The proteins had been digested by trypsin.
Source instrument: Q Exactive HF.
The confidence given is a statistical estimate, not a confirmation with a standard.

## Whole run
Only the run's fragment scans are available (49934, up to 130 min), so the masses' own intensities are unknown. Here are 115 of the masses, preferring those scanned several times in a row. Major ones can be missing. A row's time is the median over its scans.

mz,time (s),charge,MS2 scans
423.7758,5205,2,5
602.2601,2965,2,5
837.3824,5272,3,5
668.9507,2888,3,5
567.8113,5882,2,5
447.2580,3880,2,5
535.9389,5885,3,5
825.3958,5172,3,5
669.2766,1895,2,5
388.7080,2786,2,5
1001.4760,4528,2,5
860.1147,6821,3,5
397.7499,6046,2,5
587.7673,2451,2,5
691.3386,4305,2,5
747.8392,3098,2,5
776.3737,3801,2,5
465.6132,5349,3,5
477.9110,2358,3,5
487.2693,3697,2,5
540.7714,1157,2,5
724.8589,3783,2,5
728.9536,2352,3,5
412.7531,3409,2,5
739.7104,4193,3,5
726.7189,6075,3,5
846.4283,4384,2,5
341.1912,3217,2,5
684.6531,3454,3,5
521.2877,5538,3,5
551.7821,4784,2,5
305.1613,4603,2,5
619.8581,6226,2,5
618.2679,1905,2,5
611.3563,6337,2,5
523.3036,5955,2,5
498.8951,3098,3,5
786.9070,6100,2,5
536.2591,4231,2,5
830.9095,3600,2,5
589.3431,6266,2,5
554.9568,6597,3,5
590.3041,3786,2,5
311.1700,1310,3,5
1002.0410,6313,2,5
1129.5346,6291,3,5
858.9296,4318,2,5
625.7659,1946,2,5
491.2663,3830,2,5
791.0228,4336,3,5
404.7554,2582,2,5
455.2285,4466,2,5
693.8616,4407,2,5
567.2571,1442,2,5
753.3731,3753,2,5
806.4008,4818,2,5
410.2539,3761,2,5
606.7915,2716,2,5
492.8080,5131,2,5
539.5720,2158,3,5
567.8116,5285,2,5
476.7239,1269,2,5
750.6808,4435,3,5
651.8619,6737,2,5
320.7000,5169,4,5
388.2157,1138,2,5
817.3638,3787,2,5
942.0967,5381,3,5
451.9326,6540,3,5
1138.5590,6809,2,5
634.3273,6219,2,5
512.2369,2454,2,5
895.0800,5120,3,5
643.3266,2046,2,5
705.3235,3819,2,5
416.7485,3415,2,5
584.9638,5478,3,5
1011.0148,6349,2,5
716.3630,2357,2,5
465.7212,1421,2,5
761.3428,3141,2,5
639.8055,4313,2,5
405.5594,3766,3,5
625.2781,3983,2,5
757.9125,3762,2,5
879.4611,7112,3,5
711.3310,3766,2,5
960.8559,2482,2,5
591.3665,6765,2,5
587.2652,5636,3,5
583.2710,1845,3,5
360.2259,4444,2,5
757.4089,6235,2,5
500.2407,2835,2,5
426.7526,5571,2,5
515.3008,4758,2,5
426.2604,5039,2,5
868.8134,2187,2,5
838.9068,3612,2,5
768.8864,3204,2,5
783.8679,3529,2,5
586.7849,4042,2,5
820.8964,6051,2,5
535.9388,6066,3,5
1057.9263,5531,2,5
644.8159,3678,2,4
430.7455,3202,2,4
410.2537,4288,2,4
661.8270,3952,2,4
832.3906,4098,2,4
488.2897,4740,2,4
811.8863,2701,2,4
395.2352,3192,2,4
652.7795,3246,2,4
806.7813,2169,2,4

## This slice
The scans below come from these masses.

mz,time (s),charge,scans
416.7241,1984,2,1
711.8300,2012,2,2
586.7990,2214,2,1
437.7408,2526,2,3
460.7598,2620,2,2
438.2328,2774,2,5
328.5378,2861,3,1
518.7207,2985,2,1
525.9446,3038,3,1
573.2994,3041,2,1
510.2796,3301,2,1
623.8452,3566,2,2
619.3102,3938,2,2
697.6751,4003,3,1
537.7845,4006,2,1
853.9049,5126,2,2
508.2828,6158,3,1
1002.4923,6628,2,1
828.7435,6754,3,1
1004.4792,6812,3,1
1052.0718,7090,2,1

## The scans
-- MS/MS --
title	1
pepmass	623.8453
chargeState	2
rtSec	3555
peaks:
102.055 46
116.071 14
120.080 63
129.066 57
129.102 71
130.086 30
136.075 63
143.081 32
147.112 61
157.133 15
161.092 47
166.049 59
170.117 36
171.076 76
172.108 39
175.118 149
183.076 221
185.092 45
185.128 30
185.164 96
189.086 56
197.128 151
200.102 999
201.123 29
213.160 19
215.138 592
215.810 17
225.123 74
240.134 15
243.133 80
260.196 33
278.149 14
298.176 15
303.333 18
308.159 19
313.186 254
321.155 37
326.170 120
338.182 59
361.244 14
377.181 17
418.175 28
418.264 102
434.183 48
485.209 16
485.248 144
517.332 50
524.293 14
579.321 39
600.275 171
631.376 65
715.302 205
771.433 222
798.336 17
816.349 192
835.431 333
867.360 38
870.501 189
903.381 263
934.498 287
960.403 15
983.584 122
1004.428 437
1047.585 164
Sequence: AQIVGM[+15.9949]NVGTLK
Certainty: firm
Peak assignments: 129.102 -> y1-18, 130.086 -> y1-17, 147.112 -> y1, 172.108 -> a2, 183.076 -> b2-17, 200.102 -> b2, 260.196 -> y2, 313.186 -> b3, 361.244 -> y3, 418.175 -> internal VGM[+15.9949]N, 418.264 -> y4, 517.332 -> y5, 524.293 -> y10^2, 579.321 -> y11-18^2, 631.376 -> y6, 771.433 -> y8-64, 835.431 -> y8, 870.501 -> y9-64, 934.498 -> y9, 983.584 -> y10-64, 1047.585 -> y10
Probable second peptide in the scan: EITSTDDFYR, 2+, precursor 623.78. Ions: 175.118 -> y1, 243.133 -> b2, 338.182 -> y2, 485.248 -> y3, 600.275 -> y4, 715.302 -> y5, 816.349 -> y6, 903.381 -> y7, 1004.428 -> y8

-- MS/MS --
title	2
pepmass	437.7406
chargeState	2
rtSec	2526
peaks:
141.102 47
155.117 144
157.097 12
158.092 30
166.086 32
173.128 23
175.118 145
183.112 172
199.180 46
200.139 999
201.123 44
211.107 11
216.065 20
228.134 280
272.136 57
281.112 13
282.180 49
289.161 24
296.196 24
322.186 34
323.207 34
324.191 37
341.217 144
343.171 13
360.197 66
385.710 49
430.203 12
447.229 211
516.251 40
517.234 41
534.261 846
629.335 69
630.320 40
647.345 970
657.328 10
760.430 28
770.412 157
Sequence: NLLSSANR
Certainty: firm
Peak assignments: 158.092 -> y1-17, 173.128 -> internal LS-28, 175.118 -> y1, 183.112 -> internal LS-18, 200.139 -> a2, 201.123 -> internal LS, 211.107 -> b2-17, 228.134 -> b2, 272.136 -> y2-17, 289.161 -> y2, 323.207 -> b3-18, 324.191 -> b3-17, 341.217 -> b3, 343.171 -> y3-17, 360.197 -> y3, 430.203 -> y4-17, 447.229 -> y4, 516.251 -> y5-18, 517.234 -> y5-17, 534.261 -> y5, 629.335 -> y6-18, 630.320 -> y6-17, 647.345 -> y6, 760.430 -> y7

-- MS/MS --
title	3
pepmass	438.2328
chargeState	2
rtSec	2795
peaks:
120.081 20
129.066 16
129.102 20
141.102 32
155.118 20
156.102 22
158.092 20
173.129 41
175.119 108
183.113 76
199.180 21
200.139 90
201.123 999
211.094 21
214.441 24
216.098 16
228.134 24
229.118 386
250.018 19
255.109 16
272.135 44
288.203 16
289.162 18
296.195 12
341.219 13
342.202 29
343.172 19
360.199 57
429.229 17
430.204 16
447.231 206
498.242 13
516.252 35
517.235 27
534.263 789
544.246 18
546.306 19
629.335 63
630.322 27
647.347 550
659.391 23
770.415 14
Compared with scan 2, this peptide measures about 0.98 Da heavier. The peaks in common include scan 2's y1, y2, y3, y4, y5 and y6. Shifted by that mass: that scan's b2 to 229.118, b3 to 342.202.
Sequence: N[+0.9840]LLSSANR
Certainty: firm
Peak assignments: 158.092 -> y1-17, 175.119 -> y1, 201.123 -> a2, 229.118 -> b2, 272.135 -> y2-17, 289.162 -> y2, 342.202 -> b3, 343.172 -> y3-17, 360.199 -> y3, 430.204 -> y4-17, 447.231 -> y4, 516.252 -> y5-18, 517.235 -> y5-17, 534.263 -> y5, 629.335 -> y6-18, 630.322 -> y6-17, 647.347 -> y6

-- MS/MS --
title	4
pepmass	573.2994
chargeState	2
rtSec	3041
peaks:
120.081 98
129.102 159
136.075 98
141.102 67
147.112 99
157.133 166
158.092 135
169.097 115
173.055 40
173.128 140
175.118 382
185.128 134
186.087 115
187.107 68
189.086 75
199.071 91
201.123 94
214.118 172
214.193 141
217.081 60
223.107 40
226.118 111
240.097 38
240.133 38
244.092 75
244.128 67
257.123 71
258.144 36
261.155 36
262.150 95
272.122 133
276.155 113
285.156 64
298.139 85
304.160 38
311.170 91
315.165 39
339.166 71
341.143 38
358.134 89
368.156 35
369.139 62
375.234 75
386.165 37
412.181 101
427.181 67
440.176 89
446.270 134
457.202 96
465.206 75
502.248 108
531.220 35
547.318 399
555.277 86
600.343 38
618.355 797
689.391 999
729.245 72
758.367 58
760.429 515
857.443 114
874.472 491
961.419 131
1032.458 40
Sequence: GDVNAAATALSR
Certainty: firm
Peak assignments: 157.133 -> internal AL-28, 158.092 -> y1-17, 173.055 -> b2, 173.128 -> internal LS-28, 175.118 -> y1, 185.128 -> internal AL, 186.087 -> internal NA, 201.123 -> internal LS, 214.118 -> internal VN, 244.128 -> a3, 257.123 -> internal NAA, 262.150 -> y2, 272.122 -> b3, 285.156 -> internal VNA, 315.165 -> internal AAAT, 368.156 -> b4-18, 369.139 -> b4-17, 375.234 -> y3, 386.165 -> b4, 440.176 -> b5-17, 446.270 -> y4, 457.202 -> b5, 547.318 -> y5, 600.343 -> y6-18, 618.355 -> y6, 689.391 -> y7, 760.429 -> y8, 857.443 -> y9-17, 874.472 -> y9

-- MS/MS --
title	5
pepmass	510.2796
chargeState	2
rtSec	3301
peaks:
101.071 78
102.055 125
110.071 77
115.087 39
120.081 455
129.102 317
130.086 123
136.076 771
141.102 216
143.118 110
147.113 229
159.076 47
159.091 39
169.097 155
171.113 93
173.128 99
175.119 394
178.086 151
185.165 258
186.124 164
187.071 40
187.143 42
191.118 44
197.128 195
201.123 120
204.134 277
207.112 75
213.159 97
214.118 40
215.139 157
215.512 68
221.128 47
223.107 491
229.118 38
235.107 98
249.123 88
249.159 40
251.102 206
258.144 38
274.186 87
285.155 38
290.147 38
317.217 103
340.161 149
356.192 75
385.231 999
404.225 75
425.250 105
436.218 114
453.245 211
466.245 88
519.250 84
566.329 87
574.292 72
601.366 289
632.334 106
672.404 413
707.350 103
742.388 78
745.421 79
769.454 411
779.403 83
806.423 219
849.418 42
Sequence: YSPAGNIIGK
Certainty: firm
Peak assignments: 129.102 -> y1-18, 130.086 -> y1-17, 136.076 -> imm(Y), 141.102 -> internal PA-28, 143.118 -> internal IG-28, 147.113 -> y1, 169.097 -> internal PA, 171.113 -> internal IG, 186.124 -> y2-18, 204.134 -> y2, 223.107 -> a2, 251.102 -> b2, 285.155 -> internal GNI, 317.217 -> y3, 340.161 -> internal PAGN, 356.192 -> internal AGNI, 385.231 -> y8^2, 453.245 -> internal PAGNI, 566.329 -> internal PAGNII, 601.366 -> y6, 672.404 -> y7, 769.454 -> y8

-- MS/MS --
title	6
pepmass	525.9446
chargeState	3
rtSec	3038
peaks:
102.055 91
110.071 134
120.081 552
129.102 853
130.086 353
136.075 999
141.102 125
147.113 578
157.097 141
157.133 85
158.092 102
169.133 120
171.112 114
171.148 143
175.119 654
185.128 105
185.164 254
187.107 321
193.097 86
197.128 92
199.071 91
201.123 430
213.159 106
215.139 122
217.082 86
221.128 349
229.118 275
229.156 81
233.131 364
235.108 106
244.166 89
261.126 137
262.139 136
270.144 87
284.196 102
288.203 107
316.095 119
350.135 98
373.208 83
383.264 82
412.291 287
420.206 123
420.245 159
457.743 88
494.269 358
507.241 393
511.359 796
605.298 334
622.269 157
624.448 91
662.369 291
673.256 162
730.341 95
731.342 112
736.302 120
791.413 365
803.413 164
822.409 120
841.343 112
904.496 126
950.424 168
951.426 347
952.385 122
Sequence: KALVVITDNN[+0.9840]SGTDK
Certainty: good
Peak assignments: 129.102 -> y1-18, 130.086 -> y1-17, 147.113 -> y1, 262.139 -> y2, 284.196 -> internal ALV, 383.264 -> internal ALVV, 412.291 -> b4, 420.206 -> y4, 507.241 -> y5, 511.359 -> b5, 622.269 -> y6, 624.448 -> b6, 736.302 -> y7, 952.385 -> y9

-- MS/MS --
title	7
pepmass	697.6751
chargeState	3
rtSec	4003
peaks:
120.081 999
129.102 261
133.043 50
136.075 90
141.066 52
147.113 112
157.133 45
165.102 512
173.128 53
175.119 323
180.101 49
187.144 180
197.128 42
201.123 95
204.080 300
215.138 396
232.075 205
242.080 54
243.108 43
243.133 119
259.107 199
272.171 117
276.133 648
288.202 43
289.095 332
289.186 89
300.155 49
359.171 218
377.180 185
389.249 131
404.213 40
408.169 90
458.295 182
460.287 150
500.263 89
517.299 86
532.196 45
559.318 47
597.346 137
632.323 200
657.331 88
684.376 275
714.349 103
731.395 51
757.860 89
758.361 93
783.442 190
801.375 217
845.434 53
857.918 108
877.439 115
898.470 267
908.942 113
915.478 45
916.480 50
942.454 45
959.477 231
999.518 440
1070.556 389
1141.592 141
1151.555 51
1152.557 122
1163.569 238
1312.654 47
Sequence: FQTLSSDGNAATDVSHATIR
Certainty: firm
Peak assignments: 120.081 -> imm(F), 173.128 -> internal LS-28, 175.119 -> y1, 187.144 -> internal TL-28, 197.128 -> internal TL-18, 201.123 -> internal LS, 215.138 -> internal TL, 243.108 -> internal GNA, 259.107 -> b2-17, 276.133 -> b2, 288.202 -> y2, 359.171 -> b3-18, 377.180 -> b3, 389.249 -> y3, 460.287 -> y4, 500.263 -> y9^2, 597.346 -> y5, 684.376 -> y6, 714.349 -> y14^2, 757.860 -> y15^2, 758.361 -> y15^2+i, 783.442 -> y7, 801.375 -> y16^2, 857.918 -> y17^2, 898.470 -> y8, 999.518 -> y9, 1070.556 -> y10, 1141.592 -> y11, 1312.654 -> y13

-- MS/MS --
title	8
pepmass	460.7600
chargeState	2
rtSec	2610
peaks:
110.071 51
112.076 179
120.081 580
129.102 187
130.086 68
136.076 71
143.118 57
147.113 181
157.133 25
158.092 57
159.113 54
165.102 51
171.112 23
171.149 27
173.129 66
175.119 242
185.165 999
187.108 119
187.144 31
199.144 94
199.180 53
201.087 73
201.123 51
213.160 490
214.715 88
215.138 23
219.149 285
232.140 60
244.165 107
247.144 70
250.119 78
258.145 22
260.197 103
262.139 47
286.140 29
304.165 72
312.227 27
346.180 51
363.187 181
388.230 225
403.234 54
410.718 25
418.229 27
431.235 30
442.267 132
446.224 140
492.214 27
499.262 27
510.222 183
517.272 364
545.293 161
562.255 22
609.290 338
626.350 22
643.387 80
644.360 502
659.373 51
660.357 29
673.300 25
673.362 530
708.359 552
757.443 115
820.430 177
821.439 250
Sequence: VLVVM[+15.9949]TDK
Certainty: firm
Peak assignments: 129.102 -> y1-18, 130.086 -> y1-17, 147.113 -> y1, 185.165 -> a2, 213.160 -> b2, 262.139 -> y2, 312.227 -> b3, 346.180 -> internal VVM[+15.9949], 363.187 -> y3, 446.224 -> y4-64, 492.214 -> y4-18, 510.222 -> y4, 545.293 -> y5-64, 609.290 -> y5, 644.360 -> y6-64, 659.373 -> b6, 708.359 -> y6, 757.443 -> y7-64, 821.439 -> y7

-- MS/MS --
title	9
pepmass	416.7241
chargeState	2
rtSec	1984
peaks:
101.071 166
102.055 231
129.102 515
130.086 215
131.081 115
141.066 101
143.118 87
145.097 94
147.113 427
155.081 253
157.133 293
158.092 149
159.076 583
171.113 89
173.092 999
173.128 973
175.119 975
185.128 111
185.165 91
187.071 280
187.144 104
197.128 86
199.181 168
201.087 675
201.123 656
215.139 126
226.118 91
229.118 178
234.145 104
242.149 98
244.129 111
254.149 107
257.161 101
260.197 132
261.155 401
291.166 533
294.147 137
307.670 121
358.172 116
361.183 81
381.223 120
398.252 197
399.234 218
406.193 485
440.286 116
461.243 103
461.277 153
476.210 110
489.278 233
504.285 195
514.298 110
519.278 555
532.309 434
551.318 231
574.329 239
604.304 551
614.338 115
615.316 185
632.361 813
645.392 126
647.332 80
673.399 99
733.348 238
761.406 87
Sequence: AEIIDGSK
Certainty: firm
Peak assignments: 102.055 -> imm(E), 129.102 -> y1-18, 130.086 -> y1-17, 147.113 -> y1, 173.092 -> a2, 201.087 -> b2, 234.145 -> y2, 291.166 -> y3, 406.193 -> y4, 519.278 -> y5, 632.361 -> y6, 761.406 -> y7

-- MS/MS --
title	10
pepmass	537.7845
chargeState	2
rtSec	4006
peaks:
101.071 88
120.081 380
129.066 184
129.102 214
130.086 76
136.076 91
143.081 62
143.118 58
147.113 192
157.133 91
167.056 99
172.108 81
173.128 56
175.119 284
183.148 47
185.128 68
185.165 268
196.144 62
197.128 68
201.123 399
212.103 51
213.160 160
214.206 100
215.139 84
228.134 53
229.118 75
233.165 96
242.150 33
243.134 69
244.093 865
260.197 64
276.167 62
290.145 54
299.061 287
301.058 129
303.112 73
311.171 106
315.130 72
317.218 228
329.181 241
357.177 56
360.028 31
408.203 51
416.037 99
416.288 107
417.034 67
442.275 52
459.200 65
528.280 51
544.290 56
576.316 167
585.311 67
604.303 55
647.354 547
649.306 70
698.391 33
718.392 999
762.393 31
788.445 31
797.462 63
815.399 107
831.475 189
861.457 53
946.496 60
Sequence: AGDIAAC[+57.0215]VGLK
Certainty: firm
Peak assignments: 101.071 -> a2, 129.066 -> b2, 129.102 -> y1-18, 130.086 -> y1-17, 143.081 -> internal AA, 147.113 -> y1, 157.133 -> internal IA-28, 185.128 -> internal IA, 201.123 -> internal DI-28, 229.118 -> internal DI, 244.093 -> b3, 260.197 -> y2, 303.112 -> internal AAC[+57.0215], 317.218 -> y3, 329.181 -> a4, 357.177 -> b4, 416.288 -> y4, 576.316 -> y5, 647.354 -> y6, 718.392 -> y7, 831.475 -> y8, 946.496 -> y9

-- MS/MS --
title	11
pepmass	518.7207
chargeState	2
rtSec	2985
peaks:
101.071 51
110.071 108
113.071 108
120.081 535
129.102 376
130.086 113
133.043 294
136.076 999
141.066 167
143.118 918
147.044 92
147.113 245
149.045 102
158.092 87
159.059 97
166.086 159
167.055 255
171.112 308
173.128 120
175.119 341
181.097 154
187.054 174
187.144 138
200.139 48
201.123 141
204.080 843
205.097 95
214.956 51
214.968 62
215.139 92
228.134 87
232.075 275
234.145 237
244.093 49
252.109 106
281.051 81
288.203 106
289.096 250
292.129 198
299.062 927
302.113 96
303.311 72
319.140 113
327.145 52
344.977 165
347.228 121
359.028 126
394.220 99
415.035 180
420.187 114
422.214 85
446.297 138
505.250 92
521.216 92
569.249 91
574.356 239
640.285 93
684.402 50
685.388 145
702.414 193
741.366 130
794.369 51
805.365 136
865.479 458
Sequence: C[+57.0215]AGINHM[+15.9949]AF
Certainty: tentative
Peak assignments: 110.071 -> imm(H), 120.081 -> imm(F), 133.043 -> a1, 166.086 -> y1, 204.080 -> a2, 232.075 -> b2, 289.096 -> b3, 327.145 -> b6^2, 422.214 -> internal GINH, 521.216 -> y4, 741.366 -> y7-64, 805.365 -> y7

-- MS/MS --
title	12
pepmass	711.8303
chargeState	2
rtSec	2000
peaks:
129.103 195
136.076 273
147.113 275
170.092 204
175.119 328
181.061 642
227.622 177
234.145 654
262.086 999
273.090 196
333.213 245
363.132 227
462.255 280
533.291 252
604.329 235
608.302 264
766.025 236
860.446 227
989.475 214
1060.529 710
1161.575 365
Sequence: NM[+15.9949]TAEQQAAEVSK
Certainty: firm
Peak assignments: 129.103 -> y1-18, 147.113 -> y1, 234.145 -> y2, 262.086 -> b2, 333.213 -> y3, 363.132 -> b3, 462.255 -> y4, 533.291 -> y5, 604.329 -> y6, 860.446 -> y8, 1060.529 -> y10, 1161.575 -> y11

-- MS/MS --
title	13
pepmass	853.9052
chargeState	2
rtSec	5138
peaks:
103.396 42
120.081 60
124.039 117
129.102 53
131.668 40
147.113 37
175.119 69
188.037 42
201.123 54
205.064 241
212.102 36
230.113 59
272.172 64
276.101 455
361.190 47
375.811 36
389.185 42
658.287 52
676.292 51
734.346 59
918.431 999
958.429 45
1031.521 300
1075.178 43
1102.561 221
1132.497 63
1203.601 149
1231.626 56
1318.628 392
Sequence: GM[+15.9949]AIDTALPSGEEFPR
Certainty: firm
Peak assignments: 120.081 -> imm(F), 175.119 -> y1, 205.064 -> b2, 212.102 -> b3-64, 272.172 -> y2, 276.101 -> b3, 361.190 -> a4, 389.185 -> b4, 658.287 -> b7-18, 676.292 -> b7, 734.346 -> y6, 918.431 -> y8, 1031.521 -> y9, 1102.561 -> y10, 1203.601 -> y11, 1318.628 -> y12

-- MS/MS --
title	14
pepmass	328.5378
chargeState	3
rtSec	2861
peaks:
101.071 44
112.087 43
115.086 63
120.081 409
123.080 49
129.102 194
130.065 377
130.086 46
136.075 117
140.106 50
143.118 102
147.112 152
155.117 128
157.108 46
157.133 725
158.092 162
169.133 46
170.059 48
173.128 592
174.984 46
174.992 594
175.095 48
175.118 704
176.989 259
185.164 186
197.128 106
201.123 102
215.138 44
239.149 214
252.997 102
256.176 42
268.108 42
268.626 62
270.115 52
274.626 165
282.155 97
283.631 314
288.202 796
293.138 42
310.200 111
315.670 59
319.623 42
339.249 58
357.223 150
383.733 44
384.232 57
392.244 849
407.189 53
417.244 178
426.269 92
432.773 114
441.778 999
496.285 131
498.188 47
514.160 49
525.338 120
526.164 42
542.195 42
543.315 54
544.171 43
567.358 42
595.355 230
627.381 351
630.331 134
Sequence: TVRPIEIR
Certainty: firm
Peak assignments: 112.087 -> imm(R-17), 157.108 -> y1-18, 158.092 -> y1-17, 173.128 -> a2, 175.118 -> y1, 201.123 -> b2, 256.176 -> internal VR, 288.202 -> y2, 357.223 -> b3, 383.733 -> y6-17^2, 392.244 -> y6^2, 417.244 -> y3, 432.773 -> y7-18^2, 441.778 -> y7^2, 496.285 -> internal RPIE, 567.358 -> b5, 627.381 -> y5

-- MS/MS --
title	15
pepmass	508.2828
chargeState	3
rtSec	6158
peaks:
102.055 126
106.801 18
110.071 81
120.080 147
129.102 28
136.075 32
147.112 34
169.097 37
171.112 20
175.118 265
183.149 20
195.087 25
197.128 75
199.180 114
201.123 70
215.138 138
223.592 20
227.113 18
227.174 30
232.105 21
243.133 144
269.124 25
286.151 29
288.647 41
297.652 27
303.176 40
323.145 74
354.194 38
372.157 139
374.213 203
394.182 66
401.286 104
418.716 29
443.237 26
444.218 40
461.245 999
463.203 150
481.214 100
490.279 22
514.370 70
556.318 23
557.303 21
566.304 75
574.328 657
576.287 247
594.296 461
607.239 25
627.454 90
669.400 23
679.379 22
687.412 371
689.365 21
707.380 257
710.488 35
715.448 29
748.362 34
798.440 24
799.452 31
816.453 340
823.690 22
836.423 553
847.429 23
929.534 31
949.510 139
Sequence: HGQASLLELLSAQR
Certainty: firm
Peak assignments: 102.055 -> imm(E), 110.071 -> imm(H), 175.118 -> y1, 195.087 -> b2, 199.180 -> internal LL-28, 201.123 -> internal SL, 215.138 -> internal LE-28, 227.174 -> internal LL, 232.105 -> b5-18^2, 243.133 -> internal LE, 286.151 -> y2-17, 288.647 -> b6-18^2, 297.652 -> b6^2, 303.176 -> y2, 323.145 -> b3, 354.194 -> b7^2, 374.213 -> y3, 394.182 -> b4, 418.716 -> b8^2, 443.237 -> y4-18, 444.218 -> y4-17, 461.245 -> y4, 463.203 -> b5-18, 481.214 -> b5, 556.318 -> y5-18, 557.303 -> y5-17, 566.304 -> b11-18^2, 574.328 -> y5, 576.287 -> b6-18, 594.296 -> b6, 669.400 -> y6-18, 687.412 -> y6, 689.365 -> b7-18, 707.380 -> b7, 798.440 -> y7-18, 816.453 -> y7, 836.423 -> b8, 929.534 -> y8, 949.510 -> b9

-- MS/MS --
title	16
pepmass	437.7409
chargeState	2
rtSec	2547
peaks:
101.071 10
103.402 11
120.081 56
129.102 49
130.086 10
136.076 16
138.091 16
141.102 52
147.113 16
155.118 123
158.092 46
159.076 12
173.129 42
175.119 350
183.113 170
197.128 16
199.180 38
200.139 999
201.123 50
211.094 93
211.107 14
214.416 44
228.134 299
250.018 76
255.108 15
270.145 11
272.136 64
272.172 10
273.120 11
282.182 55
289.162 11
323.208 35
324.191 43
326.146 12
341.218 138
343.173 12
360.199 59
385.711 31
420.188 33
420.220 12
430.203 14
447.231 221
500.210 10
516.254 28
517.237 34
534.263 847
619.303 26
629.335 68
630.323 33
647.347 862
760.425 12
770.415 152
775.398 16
The same precursor as scan 2 and at about the same time. The peaks in common include that scan's b3, y1, y2, y3, y4, y5, y6 and y7.
Sequence: NLLSSANR
Certainty: firm
Peak assignments: 158.092 -> y1-17, 159.076 -> internal SA, 173.129 -> internal LS-28, 175.119 -> y1, 183.113 -> internal LS-18, 200.139 -> a2, 201.123 -> internal LS, 211.107 -> b2-17, 228.134 -> b2, 255.108 -> internal SAN-18, 272.136 -> y2-17, 273.120 -> internal SAN, 289.162 -> y2, 323.208 -> b3-18, 324.191 -> b3-17, 341.218 -> b3, 343.173 -> y3-17, 360.199 -> y3, 430.203 -> y4-17, 447.231 -> y4, 516.254 -> y5-18, 517.237 -> y5-17, 534.263 -> y5, 629.335 -> y6-18, 630.323 -> y6-17, 647.347 -> y6, 760.425 -> y7

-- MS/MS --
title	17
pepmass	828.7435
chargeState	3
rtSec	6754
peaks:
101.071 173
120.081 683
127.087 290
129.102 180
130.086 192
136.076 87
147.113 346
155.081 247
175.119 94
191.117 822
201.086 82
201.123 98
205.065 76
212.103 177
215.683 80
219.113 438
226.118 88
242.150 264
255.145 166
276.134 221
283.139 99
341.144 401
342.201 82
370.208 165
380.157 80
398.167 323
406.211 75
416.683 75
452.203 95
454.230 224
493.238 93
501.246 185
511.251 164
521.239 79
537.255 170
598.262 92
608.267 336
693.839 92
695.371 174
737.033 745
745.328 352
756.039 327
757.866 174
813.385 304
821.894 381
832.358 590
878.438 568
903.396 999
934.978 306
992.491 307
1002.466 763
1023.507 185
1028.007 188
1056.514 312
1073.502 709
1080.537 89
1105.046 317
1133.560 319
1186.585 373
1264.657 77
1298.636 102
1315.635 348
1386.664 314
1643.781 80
Sequence: AFGPGADILQQAELAVASHSDC[+57.0215]VK
Certainty: firm
Peak assignments: 101.071 -> imm(Q), 120.081 -> imm(F), 127.087 -> internal GP-28, 129.102 -> y1-18, 130.086 -> y1-17, 147.113 -> y1, 155.081 -> internal GP, 191.117 -> a2, 201.086 -> internal AE, 212.103 -> internal GPG, 219.113 -> b2, 226.118 -> internal PGA, 242.150 -> internal LQ, 276.134 -> b3, 283.139 -> internal GPGA, 341.144 -> internal PGAD, 342.201 -> internal DIL, 370.208 -> internal LQQ, 406.211 -> y3, 416.683 -> y7^2, 452.203 -> y8^2, 454.230 -> internal PGADI, 501.246 -> b6, 521.239 -> y4, 537.255 -> y10^2, 598.262 -> b7-18, 608.267 -> y5, 693.839 -> y13^2, 737.033 -> y21^3, 745.328 -> y6, 756.039 -> y22^3, 757.866 -> y14^2, 813.385 -> y15-17^2, 821.894 -> y15^2, 832.358 -> y7, 878.438 -> y16^2, 903.396 -> y8, 934.978 -> y17^2, 992.491 -> y18^2, 1002.466 -> y9, 1028.007 -> y19^2, 1056.514 -> y20^2, 1073.502 -> y10, 1080.537 -> b11-18, 1105.046 -> y21^2, 1133.560 -> y22^2, 1186.585 -> y11, 1298.636 -> b13, 1315.635 -> y12, 1386.664 -> y13

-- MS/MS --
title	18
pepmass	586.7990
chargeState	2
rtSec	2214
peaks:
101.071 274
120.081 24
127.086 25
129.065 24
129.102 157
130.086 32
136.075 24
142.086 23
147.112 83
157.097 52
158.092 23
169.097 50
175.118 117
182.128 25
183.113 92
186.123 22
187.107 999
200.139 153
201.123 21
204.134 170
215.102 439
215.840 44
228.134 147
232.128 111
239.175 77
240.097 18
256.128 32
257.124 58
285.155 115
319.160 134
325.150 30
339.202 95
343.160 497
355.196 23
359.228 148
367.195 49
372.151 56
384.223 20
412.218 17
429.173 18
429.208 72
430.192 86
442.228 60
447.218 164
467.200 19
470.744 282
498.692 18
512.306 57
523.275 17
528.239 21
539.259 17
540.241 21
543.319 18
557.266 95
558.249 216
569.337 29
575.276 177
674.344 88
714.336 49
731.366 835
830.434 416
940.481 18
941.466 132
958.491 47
Sequence: DVQVGVQQDGK
Certainty: firm
Peak assignments: 101.071 -> imm(Q), 129.102 -> y1-18, 130.086 -> y1-17, 147.112 -> y1, 157.097 -> internal VG, 186.123 -> y2-18, 187.107 -> a2, 200.139 -> internal VQ-28, 204.134 -> y2, 215.102 -> b2, 228.134 -> internal VQ, 257.124 -> internal QQ, 285.155 -> internal QVG, 319.160 -> y3, 325.150 -> b3-18, 343.160 -> b3, 372.151 -> internal QQD, 384.223 -> internal VQVG, 429.173 -> internal QQDG, 429.208 -> y4-18, 430.192 -> y4-17, 442.228 -> b4, 447.218 -> y4, 470.744 -> y9-18^2, 557.266 -> y5-18, 558.249 -> y5-17, 575.276 -> y5, 674.344 -> y6, 714.336 -> y7-17, 731.366 -> y7, 830.434 -> y8, 940.481 -> y9-18, 941.466 -> y9-17, 958.491 -> y9

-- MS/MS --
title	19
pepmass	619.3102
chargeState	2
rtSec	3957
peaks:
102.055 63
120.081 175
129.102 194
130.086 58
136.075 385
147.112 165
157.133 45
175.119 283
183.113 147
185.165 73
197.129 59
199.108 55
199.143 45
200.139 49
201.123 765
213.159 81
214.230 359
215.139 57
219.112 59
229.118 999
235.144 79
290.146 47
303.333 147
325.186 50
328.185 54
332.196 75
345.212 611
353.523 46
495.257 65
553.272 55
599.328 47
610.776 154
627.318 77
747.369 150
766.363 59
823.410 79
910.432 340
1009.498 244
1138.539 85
Sequence: VEVYEC[+57.0215]LPTK
Certainty: firm
Peak assignments: 102.055 -> imm(E), 129.102 -> y1-18, 130.086 -> y1-17, 136.075 -> imm(Y), 147.112 -> y1, 199.108 -> internal PT, 201.123 -> a2, 229.118 -> b2, 328.185 -> b3, 345.212 -> y3, 747.369 -> y6, 910.432 -> y7, 1009.498 -> y8, 1138.539 -> y9

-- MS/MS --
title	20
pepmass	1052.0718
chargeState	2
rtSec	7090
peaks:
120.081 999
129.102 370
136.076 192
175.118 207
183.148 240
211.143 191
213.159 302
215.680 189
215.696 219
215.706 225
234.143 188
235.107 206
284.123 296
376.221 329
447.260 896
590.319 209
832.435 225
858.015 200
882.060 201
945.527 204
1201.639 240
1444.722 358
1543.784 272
Sequence: LVYALVNEGAQILEDGIASK
Certainty: firm
Peak assignments: 129.102 -> y1-18, 136.076 -> imm(Y), 213.159 -> b2, 234.143 -> y2, 235.107 -> internal YA, 376.221 -> b3, 447.260 -> b4, 590.319 -> y6, 832.435 -> y8, 945.527 -> y9, 1201.639 -> y12, 1444.722 -> y14, 1543.784 -> y15

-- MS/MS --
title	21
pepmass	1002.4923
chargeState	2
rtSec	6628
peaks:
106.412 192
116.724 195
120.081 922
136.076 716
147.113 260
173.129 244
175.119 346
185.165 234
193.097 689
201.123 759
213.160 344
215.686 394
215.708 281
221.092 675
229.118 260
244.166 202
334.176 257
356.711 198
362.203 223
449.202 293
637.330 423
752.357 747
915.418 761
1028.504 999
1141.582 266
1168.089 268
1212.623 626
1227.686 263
Sequence: GYIDLNDALLYDFQQSK via the M+1 peak
Certainty: firm
Peak assignments: 120.081 -> imm(F), 136.076 -> imm(Y), 147.113 -> y1, 193.097 -> a2, 201.123 -> internal ID-28, 221.092 -> b2, 229.118 -> internal ID, 334.176 -> b3, 362.203 -> y3, 449.202 -> b4, 637.330 -> y5, 752.357 -> y6, 915.418 -> y7, 1028.504 -> y8, 1141.582 -> y9, 1212.623 -> y10

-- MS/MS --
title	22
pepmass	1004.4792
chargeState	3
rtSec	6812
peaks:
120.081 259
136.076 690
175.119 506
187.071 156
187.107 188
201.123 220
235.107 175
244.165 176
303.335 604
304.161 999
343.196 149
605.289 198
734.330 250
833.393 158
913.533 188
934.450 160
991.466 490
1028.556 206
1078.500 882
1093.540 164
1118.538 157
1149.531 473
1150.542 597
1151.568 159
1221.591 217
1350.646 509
Sequence: DASSYAGVAQGFGSVYVSLASGTVESVDER via the M+3 peak
Certainty: good
Peak assignments: 120.081 -> imm(F), 136.076 -> imm(Y), 175.119 -> y1, 187.071 -> b2, 187.107 -> internal SV, 201.123 -> internal SL, 235.107 -> internal YA, 304.161 -> y2, 605.289 -> y5, 734.330 -> y6, 833.393 -> y7, 934.450 -> y8, 991.466 -> y9, 1078.500 -> y10, 1149.531 -> y11, 1150.542 -> y11+i

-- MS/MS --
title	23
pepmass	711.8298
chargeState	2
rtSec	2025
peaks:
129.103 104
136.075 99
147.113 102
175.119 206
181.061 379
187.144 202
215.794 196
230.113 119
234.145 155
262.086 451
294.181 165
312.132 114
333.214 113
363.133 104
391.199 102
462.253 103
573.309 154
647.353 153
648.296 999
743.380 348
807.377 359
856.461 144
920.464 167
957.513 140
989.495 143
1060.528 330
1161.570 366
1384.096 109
The same precursor as scan 12 and at about the same time. Shared peaks include that scan's b2, b3, y1, y2, y3, y4, y10 and y11.
Sequence: NM[+15.9949]TAEQQAAEVSK
Certainty: firm
Peak assignments: 129.103 -> y1-18, 147.113 -> y1, 234.145 -> y2, 262.086 -> b2, 333.214 -> y3, 363.133 -> b3, 462.253 -> y4, 989.495 -> y9, 1060.528 -> y10, 1161.570 -> y11

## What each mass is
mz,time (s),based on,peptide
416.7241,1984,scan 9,AEIIDGSK
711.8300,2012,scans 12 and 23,NM[+15.9949]TAEQQAAEVSK
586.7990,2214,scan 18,DVQVGVQQDGK
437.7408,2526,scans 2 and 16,NLLSSANR
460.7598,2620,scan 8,VLVVM[+15.9949]TDK
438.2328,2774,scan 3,N[+0.9840]LLSSANR
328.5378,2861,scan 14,TVRPIEIR
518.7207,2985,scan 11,C[+57.0215]AGINHM[+15.9949]AF (uncertain)
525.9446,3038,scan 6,KALVVITDNN[+0.9840]SGTDK
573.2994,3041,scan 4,GDVNAAATALSR
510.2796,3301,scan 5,YSPAGNIIGK
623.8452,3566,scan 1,AQIVGM[+15.9949]NVGTLK
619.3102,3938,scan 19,VEVYEC[+57.0215]LPTK
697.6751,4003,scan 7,FQTLSSDGNAATDVSHATIR
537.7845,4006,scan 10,AGDIAAC[+57.0215]VGLK
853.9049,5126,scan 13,GM[+15.9949]AIDTALPSGEEFPR
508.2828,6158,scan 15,HGQASLLELLSAQR
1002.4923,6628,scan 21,GYIDLNDALLYDFQQSK via the M+1 peak
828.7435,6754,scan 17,AFGPGADILQQAELAVASHSDC[+57.0215]VK
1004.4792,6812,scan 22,DASSYAGVAQGFGSVYVSLASGTVESVDER via the M+3 peak
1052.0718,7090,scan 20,LVYALVNEGAQILEDGIASK